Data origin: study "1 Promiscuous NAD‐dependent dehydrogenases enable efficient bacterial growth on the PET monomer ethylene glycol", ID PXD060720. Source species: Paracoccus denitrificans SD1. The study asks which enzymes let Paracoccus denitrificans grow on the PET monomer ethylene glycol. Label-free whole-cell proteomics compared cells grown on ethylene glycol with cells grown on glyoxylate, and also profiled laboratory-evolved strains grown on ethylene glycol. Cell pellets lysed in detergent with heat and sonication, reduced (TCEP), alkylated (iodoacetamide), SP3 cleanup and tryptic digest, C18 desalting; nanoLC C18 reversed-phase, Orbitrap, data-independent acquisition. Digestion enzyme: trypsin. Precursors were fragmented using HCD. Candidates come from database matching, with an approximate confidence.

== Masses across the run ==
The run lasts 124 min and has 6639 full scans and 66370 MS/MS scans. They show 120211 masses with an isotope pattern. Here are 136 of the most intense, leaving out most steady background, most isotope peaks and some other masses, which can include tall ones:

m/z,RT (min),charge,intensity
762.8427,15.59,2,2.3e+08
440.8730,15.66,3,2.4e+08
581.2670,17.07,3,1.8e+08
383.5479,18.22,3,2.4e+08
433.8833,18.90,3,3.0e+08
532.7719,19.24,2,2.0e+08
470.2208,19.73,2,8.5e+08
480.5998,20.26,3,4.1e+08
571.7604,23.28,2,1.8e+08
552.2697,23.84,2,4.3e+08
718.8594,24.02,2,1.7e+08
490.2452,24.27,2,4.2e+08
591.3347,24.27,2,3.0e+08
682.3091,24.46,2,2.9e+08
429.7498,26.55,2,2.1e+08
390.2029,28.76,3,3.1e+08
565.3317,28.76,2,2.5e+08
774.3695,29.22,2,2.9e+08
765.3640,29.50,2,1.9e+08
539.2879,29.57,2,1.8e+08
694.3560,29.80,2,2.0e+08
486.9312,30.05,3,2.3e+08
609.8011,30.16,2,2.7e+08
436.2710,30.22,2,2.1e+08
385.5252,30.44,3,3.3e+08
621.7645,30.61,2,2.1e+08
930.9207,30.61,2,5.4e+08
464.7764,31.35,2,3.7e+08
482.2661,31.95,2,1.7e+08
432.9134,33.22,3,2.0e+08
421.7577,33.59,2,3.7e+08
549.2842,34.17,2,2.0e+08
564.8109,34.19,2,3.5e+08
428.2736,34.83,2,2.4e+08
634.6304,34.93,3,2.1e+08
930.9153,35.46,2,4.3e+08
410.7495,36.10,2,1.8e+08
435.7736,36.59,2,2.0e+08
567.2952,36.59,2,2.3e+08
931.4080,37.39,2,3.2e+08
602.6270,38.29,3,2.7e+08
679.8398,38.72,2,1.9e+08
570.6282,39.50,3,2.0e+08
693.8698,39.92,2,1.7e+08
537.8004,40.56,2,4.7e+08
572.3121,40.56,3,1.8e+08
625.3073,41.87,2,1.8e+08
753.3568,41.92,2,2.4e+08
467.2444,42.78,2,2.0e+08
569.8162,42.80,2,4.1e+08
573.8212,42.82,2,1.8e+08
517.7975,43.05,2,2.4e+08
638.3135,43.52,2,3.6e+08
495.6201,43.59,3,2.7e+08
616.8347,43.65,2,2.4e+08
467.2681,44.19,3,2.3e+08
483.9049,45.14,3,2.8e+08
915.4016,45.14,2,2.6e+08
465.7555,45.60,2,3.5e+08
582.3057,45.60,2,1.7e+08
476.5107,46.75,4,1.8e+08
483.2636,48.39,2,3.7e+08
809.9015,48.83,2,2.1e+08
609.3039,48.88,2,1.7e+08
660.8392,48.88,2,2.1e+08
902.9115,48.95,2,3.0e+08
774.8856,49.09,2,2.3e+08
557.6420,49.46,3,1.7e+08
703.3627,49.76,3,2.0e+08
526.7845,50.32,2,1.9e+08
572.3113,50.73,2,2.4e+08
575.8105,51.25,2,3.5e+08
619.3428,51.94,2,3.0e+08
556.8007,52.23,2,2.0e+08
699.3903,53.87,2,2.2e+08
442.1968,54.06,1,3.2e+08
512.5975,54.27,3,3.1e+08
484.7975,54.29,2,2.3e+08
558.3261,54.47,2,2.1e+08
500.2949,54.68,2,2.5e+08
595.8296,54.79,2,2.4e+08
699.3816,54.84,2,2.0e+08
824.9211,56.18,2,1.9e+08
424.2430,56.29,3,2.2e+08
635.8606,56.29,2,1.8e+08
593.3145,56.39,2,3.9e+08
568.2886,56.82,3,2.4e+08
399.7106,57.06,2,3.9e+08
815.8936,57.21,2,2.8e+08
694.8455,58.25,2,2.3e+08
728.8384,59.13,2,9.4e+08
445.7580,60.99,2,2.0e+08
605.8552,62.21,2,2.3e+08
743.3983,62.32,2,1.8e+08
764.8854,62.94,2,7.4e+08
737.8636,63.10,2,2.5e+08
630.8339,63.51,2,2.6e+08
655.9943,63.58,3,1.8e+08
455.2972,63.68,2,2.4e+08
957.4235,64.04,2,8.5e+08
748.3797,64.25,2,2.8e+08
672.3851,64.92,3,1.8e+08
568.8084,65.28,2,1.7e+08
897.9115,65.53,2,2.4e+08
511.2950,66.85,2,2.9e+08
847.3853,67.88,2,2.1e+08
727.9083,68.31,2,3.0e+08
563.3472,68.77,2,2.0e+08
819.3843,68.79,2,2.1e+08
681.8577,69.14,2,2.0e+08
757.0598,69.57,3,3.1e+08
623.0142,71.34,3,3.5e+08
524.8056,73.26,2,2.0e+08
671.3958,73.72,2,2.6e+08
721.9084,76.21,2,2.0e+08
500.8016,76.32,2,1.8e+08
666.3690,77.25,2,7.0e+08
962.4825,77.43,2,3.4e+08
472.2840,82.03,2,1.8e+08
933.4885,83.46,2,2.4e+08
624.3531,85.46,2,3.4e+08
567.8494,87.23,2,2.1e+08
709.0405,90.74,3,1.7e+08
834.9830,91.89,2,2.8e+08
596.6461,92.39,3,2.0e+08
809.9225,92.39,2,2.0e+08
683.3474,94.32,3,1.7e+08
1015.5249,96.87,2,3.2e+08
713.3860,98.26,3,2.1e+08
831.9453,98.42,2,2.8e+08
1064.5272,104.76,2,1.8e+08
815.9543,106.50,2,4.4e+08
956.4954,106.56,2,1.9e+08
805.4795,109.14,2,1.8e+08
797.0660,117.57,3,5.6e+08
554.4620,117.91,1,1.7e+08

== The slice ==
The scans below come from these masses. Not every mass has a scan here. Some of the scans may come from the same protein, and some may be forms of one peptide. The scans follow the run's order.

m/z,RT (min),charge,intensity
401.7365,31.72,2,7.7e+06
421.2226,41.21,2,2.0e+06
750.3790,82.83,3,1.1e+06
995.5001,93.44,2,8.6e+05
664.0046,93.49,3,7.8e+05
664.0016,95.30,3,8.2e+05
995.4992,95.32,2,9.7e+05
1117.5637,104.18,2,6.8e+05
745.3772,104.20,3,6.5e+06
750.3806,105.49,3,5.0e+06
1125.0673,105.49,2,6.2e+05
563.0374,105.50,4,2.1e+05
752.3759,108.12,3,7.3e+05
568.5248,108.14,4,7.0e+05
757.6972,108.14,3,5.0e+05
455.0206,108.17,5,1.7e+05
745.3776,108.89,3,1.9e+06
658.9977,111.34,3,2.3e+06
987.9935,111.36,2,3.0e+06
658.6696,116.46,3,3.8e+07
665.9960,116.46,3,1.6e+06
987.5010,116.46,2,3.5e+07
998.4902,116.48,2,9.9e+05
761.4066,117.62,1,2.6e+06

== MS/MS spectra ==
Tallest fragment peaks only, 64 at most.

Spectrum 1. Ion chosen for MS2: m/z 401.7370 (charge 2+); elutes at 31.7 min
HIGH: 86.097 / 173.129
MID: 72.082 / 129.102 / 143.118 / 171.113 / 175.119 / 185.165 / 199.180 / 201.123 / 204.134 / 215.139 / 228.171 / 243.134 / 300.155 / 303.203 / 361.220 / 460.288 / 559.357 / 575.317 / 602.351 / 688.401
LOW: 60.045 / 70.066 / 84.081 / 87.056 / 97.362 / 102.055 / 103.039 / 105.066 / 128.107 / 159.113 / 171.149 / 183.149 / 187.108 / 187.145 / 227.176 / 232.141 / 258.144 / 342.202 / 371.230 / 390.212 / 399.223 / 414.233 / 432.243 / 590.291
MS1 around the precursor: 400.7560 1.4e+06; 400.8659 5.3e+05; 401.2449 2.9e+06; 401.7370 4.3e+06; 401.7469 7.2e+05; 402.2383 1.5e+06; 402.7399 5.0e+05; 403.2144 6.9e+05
What it could be:
* SIGIEVKG | high
Protein: Large ribosomal subunit protein uL11 (rplK, A1B011)
Assignments: 60.045 a1 | 72.082 V immonium | 84.081 K-NH3 immonium | 86.097 L/I immonium | 102.055 E immonium | 143.118 internal-IG-CO | 171.113 internal-IG | 173.129 a2 | 187.108 y2-NH3 | 201.123 b2 | 204.134 y2 | 228.171 internal-VK | 258.144 b3 | 300.155 internal-GIE | 303.203 y3 | 371.230 b4 | 399.223 internal-GIEV | 414.233 y4-H2O | 432.243 y4 | 602.351 y6
Looks chimeric with: LEVVSVR (2+), giving 175.119 y1 | 243.134 b2 | 342.202 b3 | 361.220 y3 | 460.288 y4 | 559.357 y5 | 688.401 y6

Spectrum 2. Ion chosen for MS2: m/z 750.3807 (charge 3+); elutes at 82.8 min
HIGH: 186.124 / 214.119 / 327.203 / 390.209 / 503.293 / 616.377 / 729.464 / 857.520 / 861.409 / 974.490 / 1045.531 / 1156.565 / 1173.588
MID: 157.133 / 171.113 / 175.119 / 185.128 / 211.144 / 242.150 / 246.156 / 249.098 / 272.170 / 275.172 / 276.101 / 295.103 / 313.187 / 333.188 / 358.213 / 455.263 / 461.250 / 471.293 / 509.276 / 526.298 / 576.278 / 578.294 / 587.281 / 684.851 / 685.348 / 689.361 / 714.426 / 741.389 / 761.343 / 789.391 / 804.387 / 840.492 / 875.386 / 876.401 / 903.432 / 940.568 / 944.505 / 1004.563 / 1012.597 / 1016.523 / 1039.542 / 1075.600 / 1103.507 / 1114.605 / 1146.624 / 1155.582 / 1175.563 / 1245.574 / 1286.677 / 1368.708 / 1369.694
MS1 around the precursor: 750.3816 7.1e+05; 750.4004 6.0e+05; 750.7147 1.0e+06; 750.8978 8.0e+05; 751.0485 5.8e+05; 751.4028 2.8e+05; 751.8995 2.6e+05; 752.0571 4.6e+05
What it could be:
* MKDLSANDVEAAM(+15.99)QIILGSAR | high
Protein: Large ribosomal subunit protein uL11 (rplK, A1B011)
Assignments: 175.119 y1 | 246.156 y2 | 333.188 y3 | 390.209 y4 | 503.293 y5 | 616.377 y6 | 729.464 y7 | 840.492 y8-NH3 | 857.520 y8 | 875.386 b8 | 1004.563 y9 | 1075.600 y10 | 1103.507 b10 | 1146.624 y11 | 1245.574 b12
Looks chimeric with: NVIQAIGDIDWGAK (2+), giving 214.119 b2 | 275.172 y3 | 327.203 b3 | 455.263 b4 | 461.250 y4 | 526.298 b5 | 576.278 y5 | 689.361 y6 | 804.387 y7 | 861.409 y8 | 974.490 y9 | 1039.542 b10 | 1045.531 y10 | 1173.588 y11 | 1286.677 y12

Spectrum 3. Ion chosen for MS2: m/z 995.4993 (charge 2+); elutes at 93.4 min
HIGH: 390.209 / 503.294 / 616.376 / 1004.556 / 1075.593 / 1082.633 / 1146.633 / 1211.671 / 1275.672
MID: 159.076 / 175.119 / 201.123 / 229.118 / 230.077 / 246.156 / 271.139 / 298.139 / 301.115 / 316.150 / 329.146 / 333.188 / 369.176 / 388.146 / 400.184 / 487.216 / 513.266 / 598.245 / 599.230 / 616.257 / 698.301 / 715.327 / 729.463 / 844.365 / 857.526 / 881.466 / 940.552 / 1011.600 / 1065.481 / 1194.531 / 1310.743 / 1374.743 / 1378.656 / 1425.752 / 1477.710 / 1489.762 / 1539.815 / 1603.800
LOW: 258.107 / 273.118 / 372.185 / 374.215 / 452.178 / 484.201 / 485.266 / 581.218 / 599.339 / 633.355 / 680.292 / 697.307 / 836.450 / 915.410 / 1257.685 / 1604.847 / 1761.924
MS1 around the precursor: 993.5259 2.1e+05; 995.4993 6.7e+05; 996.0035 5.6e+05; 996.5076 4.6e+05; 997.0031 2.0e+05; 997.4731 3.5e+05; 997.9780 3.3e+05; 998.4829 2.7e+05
Against scan 2, the neutral mass is about 259.14 Da lighter. Shared peaks include that scan's y4, y5, y6, y7, y8, y9, y10 and y11. Shifted by that mass: scan 2's b8 to 616.257 (b6 here), b10 to 844.365 (b8 here).
What it could be:
* DLSANDVEAAM(+15.99)QIILGSAR | high
Protein: Large ribosomal subunit protein uL11 (rplK, A1B011)
Assignments: 159.076 internal-SA | 175.119 y1 | 201.123 a2 | 229.118 b2 | 230.077 internal-ND | 246.156 y2 | 273.118 internal-SAN | 298.139 b3-H2O | 301.115 internal-AND | 316.150 b3 | 329.146 internal-NDV | 333.188 y3 | 369.176 b4-H2O | 388.146 internal-SAND | 390.209 y4 | 400.184 internal-ANDV | 484.201 b5-NH3 | 503.294 y5 | 598.245 b6-H2O | 599.230 b6-NH3 | 616.257 b6 | 616.376 y6 | 697.307 b7-H2O | 698.301 b7-NH3 | 715.327 b7 | 729.463 y7 | 844.365 b8 | 857.526 y8 | 915.410 b9 | 940.552 y9-CH4SO | 1004.556 y9 | 1011.600 y10-CH4SO | 1075.593 y10 | 1082.633 y11-CH4SO | 1146.633 y11 | 1211.671 y12-CH4SO | 1275.672 y12 | 1310.743 y13-CH4SO | 1374.743 y13 | 1489.762 y14 | 1539.815 y15-CH4SO | 1603.800 y15

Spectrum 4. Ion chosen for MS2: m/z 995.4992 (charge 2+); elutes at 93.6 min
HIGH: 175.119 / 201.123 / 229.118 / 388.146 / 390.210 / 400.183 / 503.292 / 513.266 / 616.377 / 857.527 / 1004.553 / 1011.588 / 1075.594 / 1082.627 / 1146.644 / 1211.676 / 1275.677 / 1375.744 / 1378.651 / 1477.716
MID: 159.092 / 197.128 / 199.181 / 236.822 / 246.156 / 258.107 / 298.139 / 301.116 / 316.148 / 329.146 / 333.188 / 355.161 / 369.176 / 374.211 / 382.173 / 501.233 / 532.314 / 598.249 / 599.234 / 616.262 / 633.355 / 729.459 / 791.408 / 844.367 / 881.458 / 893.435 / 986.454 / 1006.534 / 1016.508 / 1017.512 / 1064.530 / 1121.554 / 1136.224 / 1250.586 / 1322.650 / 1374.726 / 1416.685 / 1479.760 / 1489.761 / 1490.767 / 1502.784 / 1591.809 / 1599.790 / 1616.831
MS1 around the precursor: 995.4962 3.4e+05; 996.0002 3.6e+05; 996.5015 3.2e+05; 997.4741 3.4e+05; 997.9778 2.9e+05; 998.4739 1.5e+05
The same precursor as scan 3 and at about the same time. The peaks in common include that scan's y7, y8, y9, y10, y11, y12, y13 and y14.
What it could be:
* DLSANDVEAAM(+15.99)QIILGSAR | high
Protein: Large ribosomal subunit protein uL11 (rplK, A1B011)
Assignments: 175.119 y1 | 201.123 a2 | 229.118 b2 | 246.156 y2 | 298.139 b3-H2O | 301.116 internal-AND | 316.148 b3 | 329.146 internal-NDV | 333.188 y3 | 369.176 b4-H2O | 388.146 internal-SAND | 390.210 y4 | 400.183 internal-ANDV | 501.233 b5 | 503.292 y5 | 598.249 b6-H2O | 599.234 b6-NH3 | 616.262 b6 | 616.377 y6 | 729.459 y7 | 844.367 b8 | 857.527 y8 | 881.458 y17 2+ | 986.454 b10 | 1004.553 y9 | 1011.588 y10-CH4SO | 1075.594 y10 | 1082.627 y11-CH4SO | 1146.644 y11 | 1211.676 y12-CH4SO | 1275.677 y12 | 1374.726 y13 | 1489.761 y14 | 1490.767 y14 M+1

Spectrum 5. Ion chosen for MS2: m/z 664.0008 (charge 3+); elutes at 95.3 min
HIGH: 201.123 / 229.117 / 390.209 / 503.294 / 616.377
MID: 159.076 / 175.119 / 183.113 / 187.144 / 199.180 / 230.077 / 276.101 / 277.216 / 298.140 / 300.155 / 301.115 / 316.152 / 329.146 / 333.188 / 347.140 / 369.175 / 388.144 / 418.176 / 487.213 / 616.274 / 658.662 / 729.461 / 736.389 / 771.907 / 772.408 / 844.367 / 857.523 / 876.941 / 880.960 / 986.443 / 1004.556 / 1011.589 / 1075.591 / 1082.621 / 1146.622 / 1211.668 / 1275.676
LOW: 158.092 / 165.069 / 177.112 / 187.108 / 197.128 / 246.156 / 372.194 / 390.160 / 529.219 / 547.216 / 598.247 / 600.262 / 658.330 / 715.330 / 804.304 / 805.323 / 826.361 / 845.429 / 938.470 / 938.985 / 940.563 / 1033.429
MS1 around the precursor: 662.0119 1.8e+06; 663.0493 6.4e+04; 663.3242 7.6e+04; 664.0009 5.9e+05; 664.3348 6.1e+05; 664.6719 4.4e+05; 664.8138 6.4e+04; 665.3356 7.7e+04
Same neutral mass as scan 4, in a different charge state, but 2 min later. Recurring here: scan 4's y5, y6, y7, y8, y9, y10, y11 and y12.
What it could be:
* DLSANDVEAAM(+15.99)QIILGSAR | high
Protein: Large ribosomal subunit protein uL11 (rplK, A1B011)
Assignments: 158.092 y1-NH3 | 159.076 internal-SA | 175.119 y1 | 201.123 a2 | 229.117 b2 | 230.077 internal-ND | 246.156 y2 | 276.101 internal-M(+15.99)Q | 298.140 b3-H2O | 300.155 internal-VEA | 301.115 internal-AND | 316.152 b3 | 329.146 internal-NDV | 333.188 y3 | 347.140 internal-AM(+15.99)Q | 369.175 b4-H2O | 388.144 internal-SAND | 390.209 y4 | 418.176 internal-AAM(+15.99)Q | 503.294 y5 | 598.247 b6-H2O | 616.377 y6 | 658.330 precursor-NH3 3+ | 658.662 precursor-NH3 3+ M+1 | 715.330 b7 | 729.461 y7 | 736.389 y14-H2O 2+ | 826.361 b8-H2O | 844.367 b8 | 857.523 y8 | 940.563 y9-CH4SO | 986.443 b10 | 1004.556 y9 | 1011.589 y10-CH4SO | 1075.591 y10 | 1146.622 y11 | 1211.668 y12-CH4SO | 1275.676 y12

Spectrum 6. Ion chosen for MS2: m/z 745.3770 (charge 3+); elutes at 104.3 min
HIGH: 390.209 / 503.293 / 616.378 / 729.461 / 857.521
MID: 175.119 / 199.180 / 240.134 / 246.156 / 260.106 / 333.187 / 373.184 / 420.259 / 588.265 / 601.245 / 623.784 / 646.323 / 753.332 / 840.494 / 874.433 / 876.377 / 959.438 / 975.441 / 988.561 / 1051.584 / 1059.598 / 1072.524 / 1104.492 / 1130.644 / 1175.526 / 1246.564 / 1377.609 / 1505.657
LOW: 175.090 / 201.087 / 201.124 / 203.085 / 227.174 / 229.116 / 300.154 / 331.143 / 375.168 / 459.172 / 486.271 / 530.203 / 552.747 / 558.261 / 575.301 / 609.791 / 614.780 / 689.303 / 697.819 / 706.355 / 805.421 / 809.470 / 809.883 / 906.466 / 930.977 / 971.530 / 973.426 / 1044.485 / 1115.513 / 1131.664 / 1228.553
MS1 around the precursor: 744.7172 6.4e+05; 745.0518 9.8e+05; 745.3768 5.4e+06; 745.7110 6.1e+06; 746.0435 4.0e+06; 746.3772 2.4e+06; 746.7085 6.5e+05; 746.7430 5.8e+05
Against scan 2, this peptide measures about 15.01 Da lighter. The peaks in common include that scan's y1, y2, y3, y4, y5, y6, y7 and y8.
What it could be:
* MKDLSAN(+0.98)DVEAAMQIILGSAR | fairly high
Protein: Large ribosomal subunit protein uL11 (rplK, A1B011)
Assignments: 175.090 internal-AM-CO | 175.119 y1 | 199.180 internal-II-CO | 201.087 internal-EA | 201.124 internal-LS | 203.085 internal-AM | 227.174 internal-II | 229.116 internal-DL | 246.156 y2 | 260.106 internal-MQ | 300.154 internal-VEA | 331.143 internal-AMQ | 333.187 y3 | 373.184 y4-NH3 | 375.168 b3 | 390.209 y4 | 420.259 y8-H2O 2+ | 459.172 internal-N(+0.98)DVE | 486.271 y5-NH3 | 503.293 y5 | 552.747 b10 2+ | 558.261 b5-NH3 | 588.265 b11 2+ | 614.780 b12-H2O 2+ | 616.378 y6 | 623.784 b12 2+ | 646.323 b6 | 689.303 b13 2+ | 729.461 y7 | 753.332 b14 2+ | 809.883 b15 2+ | 840.494 y8-NH3 | 857.521 y8 | 876.377 b8 | 971.530 y9-NH3 | 975.441 b9 | 988.561 y9 | 1059.598 y10 | 1104.492 b10 | 1130.644 y11 | 1175.526 b11 | 1228.553 b12-H2O | 1246.564 b12 | 1377.609 b13 | 1505.657 b14

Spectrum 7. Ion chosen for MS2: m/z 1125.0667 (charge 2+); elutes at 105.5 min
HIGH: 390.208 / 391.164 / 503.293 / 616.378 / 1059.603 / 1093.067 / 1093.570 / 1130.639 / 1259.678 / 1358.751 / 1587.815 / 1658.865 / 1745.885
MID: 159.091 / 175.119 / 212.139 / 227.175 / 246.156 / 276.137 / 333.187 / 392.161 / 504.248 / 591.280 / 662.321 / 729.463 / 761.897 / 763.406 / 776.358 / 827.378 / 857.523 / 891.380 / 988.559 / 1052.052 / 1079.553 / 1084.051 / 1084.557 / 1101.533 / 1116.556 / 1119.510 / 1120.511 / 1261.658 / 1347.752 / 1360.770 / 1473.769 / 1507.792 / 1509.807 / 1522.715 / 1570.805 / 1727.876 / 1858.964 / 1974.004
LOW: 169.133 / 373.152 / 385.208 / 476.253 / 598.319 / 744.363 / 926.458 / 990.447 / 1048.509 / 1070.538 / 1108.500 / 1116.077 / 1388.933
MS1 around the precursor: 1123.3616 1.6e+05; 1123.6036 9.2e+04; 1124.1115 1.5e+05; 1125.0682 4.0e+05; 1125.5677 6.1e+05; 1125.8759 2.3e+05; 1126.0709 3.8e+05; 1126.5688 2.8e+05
Same neutral mass as scan 2, in a different charge state, but 23 min later. A modification may sit on another residue here, which would move the fragments between the two sites. The peaks in common include that scan's y1, y2, y3, y4, y5, y6, y7 and y8.
What it could be:
* M(+15.99)KDLSANDVEAAMQIILGSAR | high
Protein: Large ribosomal subunit protein uL11 (rplK, A1B011)
Assignments: 175.119 y1 | 212.139 b2-CH4SO | 227.175 internal-II | 246.156 y2 | 276.137 b2 | 333.187 y3 | 373.152 b3-H2O | 390.208 y4 | 391.164 b3 | 476.253 a4 | 503.293 y5 | 504.248 b4 | 591.280 b5 | 598.319 b6-CH4SO | 616.378 y6 | 662.321 b6 | 729.463 y7 | 776.358 b7 | 857.523 y8 | 891.380 b8 | 926.458 b9-CH4SO | 988.559 y9 | 990.447 b9 | 1059.603 y10 | 1093.067 precursor-CH4SO 2+ | 1093.570 precursor-CH4SO 2+ M+1 | 1116.077 precursor-H2O 2+ | 1116.556 precursor-NH3 2+ | 1119.510 b10 | 1120.511 b10 M+1 | 1130.639 y11 | 1259.678 y12 | 1358.751 y13 | 1473.769 y14 | 1570.805 y15-NH3 | 1587.815 y15 | 1658.865 y16 | 1727.876 y17-H2O | 1745.885 y17 | 1858.964 y18 | 1974.004 y19

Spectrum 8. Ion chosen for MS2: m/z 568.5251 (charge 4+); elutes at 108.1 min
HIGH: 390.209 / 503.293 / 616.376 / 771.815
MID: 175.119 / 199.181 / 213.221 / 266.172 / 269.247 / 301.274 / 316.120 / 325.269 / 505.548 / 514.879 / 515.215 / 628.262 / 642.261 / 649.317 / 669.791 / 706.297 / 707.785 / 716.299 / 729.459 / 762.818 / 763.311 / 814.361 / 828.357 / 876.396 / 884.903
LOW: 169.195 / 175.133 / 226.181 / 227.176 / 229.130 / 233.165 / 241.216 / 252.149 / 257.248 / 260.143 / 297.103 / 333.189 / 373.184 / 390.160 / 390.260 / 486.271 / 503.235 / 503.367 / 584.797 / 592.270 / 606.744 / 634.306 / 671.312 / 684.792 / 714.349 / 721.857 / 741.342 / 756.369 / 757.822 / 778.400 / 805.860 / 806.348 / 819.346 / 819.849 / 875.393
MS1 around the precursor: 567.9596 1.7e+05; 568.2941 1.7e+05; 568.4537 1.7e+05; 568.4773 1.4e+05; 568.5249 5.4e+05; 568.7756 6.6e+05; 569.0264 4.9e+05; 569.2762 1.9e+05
Compared with scan 2, this peptide measures about 21.95 Da heavier. Shared peaks include that scan's b8, y1, y3, y4, y5, y6 and y7.
What it could be:
* MKDLSANDVEAAMQIILGSAR and a calcium ion in place of two protons (+37.947 Da), position not fixed by the fragments | fairly high
Protein: Large ribosomal subunit protein uL11 (rplK, A1B011)
Assignments: 175.119 y1 | 199.181 internal-II-CO | 227.176 internal-II | 229.130 y2-NH3 | 252.149 y5 2+ | 260.143 b2 | 333.189 y3 | 373.184 y4-NH3 | 390.209 y4 | 486.271 y5-NH3 | 503.293 y5 | 606.744 b11 2+ | 616.376 y6 | 642.261 b12 2+ | 649.317 y12 2+ | 707.785 b13 2+ | 729.459 y7 | 756.369 y14 2+ | 762.818 b14-H2O 2+ | 771.815 b14 2+ | 819.346 b15-H2O 2+ | 819.849 b15-NH3 2+ | 828.357 b15 2+ | 875.393 b8 | 884.903 b16 2+

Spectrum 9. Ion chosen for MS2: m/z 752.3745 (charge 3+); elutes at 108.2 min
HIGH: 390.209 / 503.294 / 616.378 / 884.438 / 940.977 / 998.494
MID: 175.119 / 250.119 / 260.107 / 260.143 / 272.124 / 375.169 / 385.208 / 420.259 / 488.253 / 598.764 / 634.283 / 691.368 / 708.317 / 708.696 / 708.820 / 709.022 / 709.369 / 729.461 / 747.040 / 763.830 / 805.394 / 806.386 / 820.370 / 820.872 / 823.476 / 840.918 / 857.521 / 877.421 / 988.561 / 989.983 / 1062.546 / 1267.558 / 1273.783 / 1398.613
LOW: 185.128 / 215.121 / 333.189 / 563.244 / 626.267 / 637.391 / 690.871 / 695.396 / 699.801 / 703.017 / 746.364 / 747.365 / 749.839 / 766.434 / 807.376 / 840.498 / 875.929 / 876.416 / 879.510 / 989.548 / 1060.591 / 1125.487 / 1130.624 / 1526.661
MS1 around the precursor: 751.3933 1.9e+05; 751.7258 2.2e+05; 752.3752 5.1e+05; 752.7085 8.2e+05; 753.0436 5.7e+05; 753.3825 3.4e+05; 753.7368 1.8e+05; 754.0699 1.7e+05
Relative to scan 2, this peptide measures about 5.98 Da heavier. The peaks in common include scan 2's y1, y3, y4, y5, y6, y7 and y8.
What it could be:
* MKDLSANDVEAAMQIILGSAR with a sodium ion in place of a proton (+21.982 Da) (unlocalised) | fairly high
Protein: Large ribosomal subunit protein uL11 (rplK, A1B011)
Assignments: 175.119 y1 | 260.107 internal-MQ | 260.143 b2 | 333.189 y3 | 375.169 b3 | 390.209 y4 | 420.259 y8-H2O 2+ | 488.253 b4 | 503.294 y5 | 563.244 b10 2+ | 598.764 b11 2+ | 616.378 y6 | 634.283 b12 2+ | 690.871 y13 2+ | 699.801 b13 2+ | 708.696 y20 3+ | 729.461 y7 | 746.364 precursor-H2O 3+ | 763.830 b14 2+ | 805.394 y15 2+ | 820.370 b15 2+ | 820.872 b15 2+ M+1 | 840.498 y8-NH3 | 840.918 y16 2+ | 857.521 y8 | 875.929 y17-NH3 2+ | 884.438 y17 2+ | 940.977 y18 2+ | 988.561 y9 | 989.983 y19-NH3 2+ | 998.494 y19 2+ | 1062.546 y20 2+ | 1125.487 b10 | 1130.624 y11 | 1267.558 b12 | 1398.613 b13 | 1526.661 b14

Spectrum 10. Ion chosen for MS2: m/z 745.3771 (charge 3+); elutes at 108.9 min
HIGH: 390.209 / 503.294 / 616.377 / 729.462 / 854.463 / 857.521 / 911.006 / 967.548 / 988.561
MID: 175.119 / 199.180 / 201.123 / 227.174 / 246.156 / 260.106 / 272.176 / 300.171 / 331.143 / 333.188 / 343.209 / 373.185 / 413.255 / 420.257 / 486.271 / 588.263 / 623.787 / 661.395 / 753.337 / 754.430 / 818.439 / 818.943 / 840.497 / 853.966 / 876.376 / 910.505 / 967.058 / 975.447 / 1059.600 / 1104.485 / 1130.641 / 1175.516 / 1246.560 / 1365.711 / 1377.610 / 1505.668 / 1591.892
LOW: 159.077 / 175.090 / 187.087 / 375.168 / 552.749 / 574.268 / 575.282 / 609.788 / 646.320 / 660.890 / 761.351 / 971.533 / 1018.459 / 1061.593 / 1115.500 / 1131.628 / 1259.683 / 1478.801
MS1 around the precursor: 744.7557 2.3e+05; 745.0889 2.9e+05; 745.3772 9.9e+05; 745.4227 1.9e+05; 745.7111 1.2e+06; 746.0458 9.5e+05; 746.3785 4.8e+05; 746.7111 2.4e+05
The same precursor as scan 6, but 5 min later. Shared peaks include that scan's y4, y5, y6, y7, y8, y9, y10 and y11.
What it could be:
* MKDLSAN(+0.98)DVEAAMQIILGSAR | high
Protein: Large ribosomal subunit protein uL11 (rplK, A1B011)
Assignments: 159.077 internal-SA | 175.119 y1 | 199.180 internal-II-CO | 201.123 internal-LS | 227.174 internal-II | 246.156 y2 | 260.106 internal-MQ | 331.143 internal-AMQ | 333.188 y3 | 373.185 y4-NH3 | 375.168 b3 | 390.209 y4 | 420.257 y8-H2O 2+ | 486.271 y5-NH3 | 503.294 y5 | 552.749 b10 2+ | 575.282 b5 | 588.263 b11 2+ | 616.377 y6 | 623.787 b12 2+ | 646.320 b6 | 729.462 y7 | 753.337 b14 2+ | 761.351 b7 | 840.497 y8-NH3 | 857.521 y8 | 876.376 b8 | 971.533 y9-NH3 | 975.447 b9 | 988.561 y9 | 1059.600 y10 | 1104.485 b10 | 1130.641 y11 | 1175.516 b11 | 1246.560 b12 | 1259.683 y12 | 1377.610 b13 | 1505.668 b14

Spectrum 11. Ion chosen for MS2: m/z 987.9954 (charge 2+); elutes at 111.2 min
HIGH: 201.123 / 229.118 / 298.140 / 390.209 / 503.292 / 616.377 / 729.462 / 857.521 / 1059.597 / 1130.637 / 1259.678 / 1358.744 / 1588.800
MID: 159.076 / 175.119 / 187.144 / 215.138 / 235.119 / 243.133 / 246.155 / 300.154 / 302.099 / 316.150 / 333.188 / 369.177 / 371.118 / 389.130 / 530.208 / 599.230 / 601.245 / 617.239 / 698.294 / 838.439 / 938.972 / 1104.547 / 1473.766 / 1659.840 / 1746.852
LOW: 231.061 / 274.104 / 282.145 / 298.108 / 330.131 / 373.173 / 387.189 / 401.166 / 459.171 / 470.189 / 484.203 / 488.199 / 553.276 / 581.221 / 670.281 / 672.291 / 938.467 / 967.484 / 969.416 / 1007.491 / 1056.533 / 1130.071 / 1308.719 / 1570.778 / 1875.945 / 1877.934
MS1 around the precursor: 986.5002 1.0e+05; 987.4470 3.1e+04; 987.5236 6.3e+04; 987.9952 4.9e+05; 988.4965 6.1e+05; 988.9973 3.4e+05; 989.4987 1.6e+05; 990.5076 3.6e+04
Compared with scan 6, this peptide measures about 259.13 Da lighter. The peaks in common include scan 6's y3, y4, y5, y6, y7, y8, y10 and y11. Moved by the same mass: scan 6's b6 to 387.189 (b4 here), b8 to 617.239 (b6 here).
What it could be:
* DLSAN(+0.98)DVEAAMQIILGSAR | high
Protein: Large ribosomal subunit protein uL11 (rplK, A1B011)
Assignments: 159.076 internal-SA | 175.119 y1 | 201.123 a2 | 229.118 b2 | 231.061 internal-N(+0.98)D | 246.155 y2 | 274.104 internal-SAN(+0.98) | 282.145 internal-VEA-H2O | 298.140 b3-H2O | 300.154 internal-VEA | 302.099 internal-AN(+0.98)D | 316.150 b3 | 330.131 internal-N(+0.98)DV | 333.188 y3 | 369.177 b4-H2O | 387.189 b4 | 389.130 internal-SAN(+0.98)D | 390.209 y4 | 401.166 internal-AN(+0.98)DV | 459.171 internal-N(+0.98)DVE | 484.203 b5-H2O | 503.292 y5 | 599.230 b6-H2O | 616.377 y6 | 617.239 b6 | 698.294 b7-H2O | 729.462 y7 | 857.521 y8 | 969.416 b10-H2O | 1059.597 y10 | 1130.637 y11 | 1259.678 y12 | 1358.744 y13 | 1473.766 y14 | 1570.778 y15-H2O | 1588.800 y15 | 1659.840 y16

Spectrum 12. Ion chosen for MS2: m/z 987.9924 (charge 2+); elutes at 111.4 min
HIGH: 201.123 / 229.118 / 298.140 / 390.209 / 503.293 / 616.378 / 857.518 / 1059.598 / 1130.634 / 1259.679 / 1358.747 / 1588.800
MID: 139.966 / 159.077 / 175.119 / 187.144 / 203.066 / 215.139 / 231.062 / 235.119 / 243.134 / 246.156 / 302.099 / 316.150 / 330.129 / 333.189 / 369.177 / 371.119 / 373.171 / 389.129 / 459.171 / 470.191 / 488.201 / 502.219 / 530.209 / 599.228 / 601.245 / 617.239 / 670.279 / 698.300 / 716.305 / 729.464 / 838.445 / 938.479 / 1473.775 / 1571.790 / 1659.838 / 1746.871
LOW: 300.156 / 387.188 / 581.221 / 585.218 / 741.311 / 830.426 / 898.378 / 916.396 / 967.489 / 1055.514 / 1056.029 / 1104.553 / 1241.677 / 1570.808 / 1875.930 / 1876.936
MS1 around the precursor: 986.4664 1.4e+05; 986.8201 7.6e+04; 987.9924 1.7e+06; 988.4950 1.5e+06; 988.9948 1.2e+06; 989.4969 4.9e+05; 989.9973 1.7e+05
The same precursor as scan 11 and at about the same time. Shared peaks include that scan's y8, y10, y11, y12, y13, y14, y15 and y16.
What it could be:
* DLSAN(+0.98)DVEAAMQIILGSAR | high
Protein: Large ribosomal subunit protein uL11 (rplK, A1B011)
Assignments: 159.077 internal-SA | 175.119 y1 | 201.123 a2 | 203.066 internal-N(+0.98)D-CO | 229.118 b2 | 231.062 internal-N(+0.98)D | 246.156 y2 | 298.140 b3-H2O | 300.156 internal-VEA | 302.099 internal-AN(+0.98)D | 316.150 b3 | 330.129 internal-N(+0.98)DV | 333.189 y3 | 369.177 b4-H2O | 387.188 b4 | 389.129 internal-SAN(+0.98)D | 390.209 y4 | 459.171 internal-N(+0.98)DVE | 502.219 b5 | 503.293 y5 | 599.228 b6-H2O | 616.378 y6 | 617.239 b6 | 698.300 b7-H2O | 716.305 b7 | 729.464 y7 | 830.426 y16 2+ | 857.518 y8 | 898.378 b9-H2O | 916.396 b9 | 1059.598 y10 | 1130.634 y11 | 1241.677 y12-H2O | 1259.679 y12 | 1358.747 y13 | 1473.775 y14 | 1588.800 y15 | 1659.838 y16 | 1746.871 y17

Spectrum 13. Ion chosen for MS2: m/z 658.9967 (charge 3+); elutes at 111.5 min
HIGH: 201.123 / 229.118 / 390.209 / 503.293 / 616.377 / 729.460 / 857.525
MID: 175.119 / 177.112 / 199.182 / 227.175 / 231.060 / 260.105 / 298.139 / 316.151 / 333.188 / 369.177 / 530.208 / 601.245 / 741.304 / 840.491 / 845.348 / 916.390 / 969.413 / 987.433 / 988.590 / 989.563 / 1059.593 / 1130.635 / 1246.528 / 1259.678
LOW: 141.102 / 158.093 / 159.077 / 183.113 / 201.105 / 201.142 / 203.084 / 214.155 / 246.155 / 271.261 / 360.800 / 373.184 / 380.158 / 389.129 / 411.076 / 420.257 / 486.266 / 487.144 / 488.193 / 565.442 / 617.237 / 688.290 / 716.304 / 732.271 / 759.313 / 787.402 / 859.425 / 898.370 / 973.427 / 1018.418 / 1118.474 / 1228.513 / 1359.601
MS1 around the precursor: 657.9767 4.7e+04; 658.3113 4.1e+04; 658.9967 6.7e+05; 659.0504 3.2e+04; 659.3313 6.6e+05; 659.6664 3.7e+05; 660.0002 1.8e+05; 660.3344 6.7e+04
The same neutral mass as scan 12, in a different charge state and at about the same time. Recurring here: that scan's y4, y5, y6, y7, y8, y10, y11 and y12.
What it could be:
* DLSAN(+0.98)DVEAAMQIILGSAR | fairly high
Protein: Large ribosomal subunit protein uL11 (rplK, A1B011)
Assignments: 158.093 y1-NH3 | 159.077 internal-SA | 175.119 y1 | 199.182 internal-II-CO | 201.123 a2 | 203.084 internal-AM | 227.175 internal-II | 229.118 b2 | 231.060 internal-N(+0.98)D | 246.155 y2 | 260.105 internal-MQ | 298.139 b3-H2O | 316.151 b3 | 333.188 y3 | 369.177 b4-H2O | 373.184 y4-NH3 | 389.129 internal-SAN(+0.98)D | 390.209 y4 | 420.257 y8-H2O 2+ | 486.266 y5-NH3 | 503.293 y5 | 616.377 y6 | 617.237 b6 | 716.304 b7 | 729.460 y7 | 840.491 y8-NH3 | 845.348 b8 | 857.525 y8 | 898.370 b9-H2O | 916.390 b9 | 969.413 b10-H2O | 987.433 b10 | 1059.593 y10 | 1118.474 b11 | 1130.635 y11 | 1228.513 b12-H2O | 1246.528 b12 | 1259.678 y12 | 1359.601 b13

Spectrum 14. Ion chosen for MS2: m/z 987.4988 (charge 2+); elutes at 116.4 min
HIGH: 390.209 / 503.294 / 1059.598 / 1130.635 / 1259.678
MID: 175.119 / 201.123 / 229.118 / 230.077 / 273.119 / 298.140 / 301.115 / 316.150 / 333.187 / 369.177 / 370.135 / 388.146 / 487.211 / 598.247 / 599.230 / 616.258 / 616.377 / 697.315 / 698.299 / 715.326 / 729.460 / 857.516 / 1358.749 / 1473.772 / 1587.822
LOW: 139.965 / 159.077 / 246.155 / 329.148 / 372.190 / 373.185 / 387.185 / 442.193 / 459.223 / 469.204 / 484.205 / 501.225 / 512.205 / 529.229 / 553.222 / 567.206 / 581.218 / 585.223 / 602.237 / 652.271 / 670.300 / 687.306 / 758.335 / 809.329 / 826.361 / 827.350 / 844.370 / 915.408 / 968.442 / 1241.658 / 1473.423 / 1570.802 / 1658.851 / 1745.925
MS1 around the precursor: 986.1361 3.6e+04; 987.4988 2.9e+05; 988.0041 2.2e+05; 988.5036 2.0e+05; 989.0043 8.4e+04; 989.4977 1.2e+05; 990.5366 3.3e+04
Compared with scan 13, this peptide measures about 0.99 Da lighter. The peaks in common include that scan's y4, y5, y6, y7, y8, y10, y11 and y12. Moved by the same mass: that scan's b6 to 616.258, b7 to 715.326, b8 to 844.370, b9 to 915.408.
What it could be:
* DLSANDVEAAMQIILGSAR | high
Protein: Large ribosomal subunit protein uL11 (rplK, A1B011)
Assignments: 159.077 internal-SA | 175.119 y1 | 201.123 a2 | 229.118 b2 | 230.077 internal-ND | 246.155 y2 | 273.119 internal-SAN | 298.140 b3-H2O | 301.115 internal-AND | 316.150 b3 | 329.148 internal-NDV | 333.187 y3 | 369.177 b4-H2O | 373.185 y4-NH3 | 387.185 b4 | 388.146 internal-SAND | 390.209 y4 | 484.205 b5-NH3 | 501.225 b5 | 503.294 y5 | 598.247 b6-H2O | 599.230 b6-NH3 | 616.258 b6 | 616.377 y6 | 697.315 b7-H2O | 698.299 b7-NH3 | 715.326 b7 | 729.460 y7 | 826.361 b8-H2O | 844.370 b8 | 857.516 y8 | 915.408 b9 | 1059.598 y10 | 1130.635 y11 | 1241.658 y12-H2O | 1259.678 y12 | 1358.749 y13 | 1473.772 y14 | 1587.822 y15 | 1658.851 y16

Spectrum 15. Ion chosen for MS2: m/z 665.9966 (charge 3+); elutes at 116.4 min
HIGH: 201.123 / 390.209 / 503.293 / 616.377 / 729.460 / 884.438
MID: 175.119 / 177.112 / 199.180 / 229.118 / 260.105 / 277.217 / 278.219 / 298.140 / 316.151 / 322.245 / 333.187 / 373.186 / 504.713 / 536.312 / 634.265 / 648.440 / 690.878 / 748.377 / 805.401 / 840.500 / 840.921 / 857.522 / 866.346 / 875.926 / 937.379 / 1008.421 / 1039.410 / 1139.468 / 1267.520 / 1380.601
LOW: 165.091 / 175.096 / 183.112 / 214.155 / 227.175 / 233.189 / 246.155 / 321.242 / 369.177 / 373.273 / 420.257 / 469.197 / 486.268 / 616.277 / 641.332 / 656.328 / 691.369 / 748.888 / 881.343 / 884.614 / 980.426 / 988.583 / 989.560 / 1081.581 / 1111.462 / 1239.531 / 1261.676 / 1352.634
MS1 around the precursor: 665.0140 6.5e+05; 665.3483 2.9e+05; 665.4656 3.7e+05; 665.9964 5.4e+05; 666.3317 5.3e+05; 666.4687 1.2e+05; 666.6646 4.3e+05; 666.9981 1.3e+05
Relative to scan 14, the neutral mass is about 21.98 Da heavier. The peaks in common include that scan's y1, y2, y3, y4, y5, y6, y7 and y8. Shifted by that mass: scan 14's b8 to 866.346, b9 to 937.379.
What it could be:
* DLSANDVEAAMQIILGSAR plus a sodium ion in place of a proton (+21.982 Da), site not determined | fairly high
Protein: Large ribosomal subunit protein uL11 (rplK, A1B011)
Assignments: 175.119 y1 | 199.180 internal-II-CO | 201.123 a2 | 227.175 internal-II | 229.118 b2 | 246.155 y2 | 260.105 internal-MQ | 298.140 b3-H2O | 316.151 b3 | 333.187 y3 | 369.177 b4-H2O | 373.186 y4-NH3 | 390.209 y4 | 420.257 y8-H2O 2+ | 486.268 y5-NH3 | 503.293 y5 | 616.377 y6 | 641.332 y12 2+ | 729.460 y7 | 748.377 y14 2+ | 805.401 y15 2+ | 840.500 y8-NH3 | 840.921 y16 2+ | 857.522 y8 | 866.346 b8 | 875.926 y17-NH3 2+ | 884.438 y17 2+ | 937.379 b9 | 980.426 a10 | 1008.421 b10 | 1111.462 a11 | 1139.468 b11 | 1239.531 a12 | 1267.520 b12 | 1380.601 b13

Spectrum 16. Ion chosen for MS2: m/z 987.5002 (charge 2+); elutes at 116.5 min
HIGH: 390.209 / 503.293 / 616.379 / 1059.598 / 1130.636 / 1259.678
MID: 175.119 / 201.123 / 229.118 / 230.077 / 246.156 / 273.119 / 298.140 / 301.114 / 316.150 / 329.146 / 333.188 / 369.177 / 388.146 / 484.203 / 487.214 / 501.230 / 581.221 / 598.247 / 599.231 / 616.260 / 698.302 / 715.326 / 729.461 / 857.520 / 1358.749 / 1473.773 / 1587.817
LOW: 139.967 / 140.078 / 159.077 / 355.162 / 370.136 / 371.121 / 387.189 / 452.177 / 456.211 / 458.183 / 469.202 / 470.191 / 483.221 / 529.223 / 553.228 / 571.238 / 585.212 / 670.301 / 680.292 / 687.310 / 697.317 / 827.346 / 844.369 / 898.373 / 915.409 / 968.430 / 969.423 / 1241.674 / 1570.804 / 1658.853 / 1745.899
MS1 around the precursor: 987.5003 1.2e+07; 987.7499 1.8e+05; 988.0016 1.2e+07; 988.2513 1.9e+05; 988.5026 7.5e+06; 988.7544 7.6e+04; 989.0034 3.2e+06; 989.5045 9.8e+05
Same precursor as scan 14 and at about the same time. Shared peaks include that scan's y8, y10, y11, y12, y13, y14, y15 and y16.
What it could be:
* DLSANDVEAAMQIILGSAR | high
Protein: Large ribosomal subunit protein uL11 (rplK, A1B011)
Assignments: 159.077 internal-SA | 175.119 y1 | 201.123 a2 | 229.118 b2 | 230.077 internal-ND | 246.156 y2 | 273.119 internal-SAN | 298.140 b3-H2O | 301.114 internal-AND | 316.150 b3 | 329.146 internal-NDV | 333.188 y3 | 369.177 b4-H2O | 387.189 b4 | 388.146 internal-SAND | 390.209 y4 | 483.221 b5-H2O | 484.203 b5-NH3 | 501.230 b5 | 503.293 y5 | 598.247 b6-H2O | 599.231 b6-NH3 | 616.260 b6 | 616.379 y6 | 697.317 b7-H2O | 698.302 b7-NH3 | 715.326 b7 | 729.461 y7 | 827.346 b8-NH3 | 844.369 b8 | 857.520 y8 | 898.373 b9-NH3 | 915.409 b9 | 968.430 b10-H2O | 969.423 b10-NH3 | 1059.598 y10 | 1130.636 y11 | 1241.674 y12-H2O | 1259.678 y12 | 1358.749 y13 | 1473.773 y14 | 1570.804 y15-NH3 | 1587.817 y15 | 1658.853 y16 | 1745.899 y17

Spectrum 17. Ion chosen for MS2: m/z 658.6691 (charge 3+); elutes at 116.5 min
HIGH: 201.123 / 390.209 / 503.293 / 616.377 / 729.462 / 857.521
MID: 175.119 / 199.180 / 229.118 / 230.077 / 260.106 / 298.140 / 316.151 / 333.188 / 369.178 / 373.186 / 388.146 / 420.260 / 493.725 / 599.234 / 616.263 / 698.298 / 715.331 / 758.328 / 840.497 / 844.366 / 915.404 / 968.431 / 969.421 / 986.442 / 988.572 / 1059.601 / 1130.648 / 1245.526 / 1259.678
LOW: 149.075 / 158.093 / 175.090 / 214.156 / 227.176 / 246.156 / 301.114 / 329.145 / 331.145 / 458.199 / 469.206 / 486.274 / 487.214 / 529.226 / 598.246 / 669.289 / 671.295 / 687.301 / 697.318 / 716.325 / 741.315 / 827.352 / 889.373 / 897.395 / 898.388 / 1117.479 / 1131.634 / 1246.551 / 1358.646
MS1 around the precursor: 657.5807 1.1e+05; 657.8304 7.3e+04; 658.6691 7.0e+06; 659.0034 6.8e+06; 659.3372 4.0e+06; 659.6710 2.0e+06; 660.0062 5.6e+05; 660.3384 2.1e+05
The same neutral mass as scan 16, in a different charge state and at about the same time. Shared peaks include scan 16's y3, y4, y5, y6, y7, y8, y10 and y12.
What it could be:
* DLSANDVEAAMQIILGSAR | high
Protein: Large ribosomal subunit protein uL11 (rplK, A1B011)
Assignments: 158.093 y1-NH3 | 175.119 y1 | 199.180 internal-II-CO | 201.123 a2 | 227.176 internal-II | 229.118 b2 | 230.077 internal-ND | 246.156 y2 | 260.106 internal-MQ | 298.140 b3-H2O | 301.114 internal-AND | 316.151 b3 | 329.145 internal-NDV | 331.145 internal-AMQ | 333.188 y3 | 369.178 b4-H2O | 373.186 y4-NH3 | 388.146 internal-SAND | 390.209 y4 | 420.260 y8-H2O 2+ | 486.274 internal-MQII | 503.293 y5 | 598.246 b6-H2O | 599.234 b6-NH3 | 616.263 b6 | 616.377 y6 | 697.318 b7-H2O | 698.298 b7-NH3 | 715.331 b7 | 729.462 y7 | 840.497 y8-NH3 | 844.366 b8 | 857.521 y8 | 897.395 b9-H2O | 915.404 b9 | 968.431 b10-H2O | 969.421 b10-NH3 | 986.442 b10 | 1059.601 y10 | 1117.479 b11 | 1259.678 y12

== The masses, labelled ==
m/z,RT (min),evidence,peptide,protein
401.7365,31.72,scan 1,SIGIEVKG,rplK
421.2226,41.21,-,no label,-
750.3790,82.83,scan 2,MKDLSANDVEAAM(+15.99)QIILGSAR,rplK
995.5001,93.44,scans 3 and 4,DLSANDVEAAM(+15.99)QIILGSAR,rplK
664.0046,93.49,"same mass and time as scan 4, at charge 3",DLSANDVEAAM(+15.99)QIILGSAR,rplK
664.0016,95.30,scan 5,DLSANDVEAAM(+15.99)QIILGSAR,rplK
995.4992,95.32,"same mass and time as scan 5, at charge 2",DLSANDVEAAM(+15.99)QIILGSAR,rplK
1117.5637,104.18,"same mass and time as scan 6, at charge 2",MKDLSAN(+0.98)DVEAAMQIILGSAR,rplK
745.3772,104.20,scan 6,MKDLSAN(+0.98)DVEAAMQIILGSAR,rplK
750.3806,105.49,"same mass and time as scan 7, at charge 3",M(+15.99)KDLSANDVEAAMQIILGSAR,rplK
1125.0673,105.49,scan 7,M(+15.99)KDLSANDVEAAMQIILGSAR,rplK
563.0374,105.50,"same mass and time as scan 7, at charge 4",M(+15.99)KDLSANDVEAAMQIILGSAR,rplK
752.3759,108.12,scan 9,MKDLSANDVEAAMQIILGSAR with a sodium ion in place of a proton (+21.982 Da); the site is not settled,rplK
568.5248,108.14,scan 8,"MKDLSANDVEAAMQIILGSAR plus a calcium ion in place of two protons (+37.947 Da), site not determined",rplK
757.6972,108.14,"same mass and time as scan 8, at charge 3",MKDLSANDVEAAMQIILGSAR with a calcium ion in place of two protons (+37.947 Da); the site is not settled,rplK
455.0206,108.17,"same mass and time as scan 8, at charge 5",MKDLSANDVEAAMQIILGSAR with a calcium ion in place of two protons (+37.947 Da); the site is not settled,rplK
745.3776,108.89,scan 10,MKDLSAN(+0.98)DVEAAMQIILGSAR,rplK
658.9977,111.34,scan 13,DLSAN(+0.98)DVEAAMQIILGSAR,rplK
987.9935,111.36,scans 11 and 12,DLSAN(+0.98)DVEAAMQIILGSAR,rplK
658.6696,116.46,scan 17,DLSANDVEAAMQIILGSAR,rplK
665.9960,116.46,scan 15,"DLSANDVEAAMQIILGSAR and a sodium ion in place of a proton (+21.982 Da), position not fixed by the fragments",rplK
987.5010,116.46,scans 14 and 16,DLSANDVEAAMQIILGSAR,rplK
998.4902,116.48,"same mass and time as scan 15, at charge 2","DLSANDVEAAMQIILGSAR and a sodium ion in place of a proton (+21.982 Da), position not fixed by the fragments",rplK
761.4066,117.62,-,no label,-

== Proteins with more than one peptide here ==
- Scans 1, 2, 3, 4, 5, 6, 7, 8, 9, 10, 11, 12, 13, 14, 15, 16 and 17: 3 peptides of Large ribosomal subunit protein uL11 (rplK, A1B011). These scans cover residues 122-150 of its 150 residues.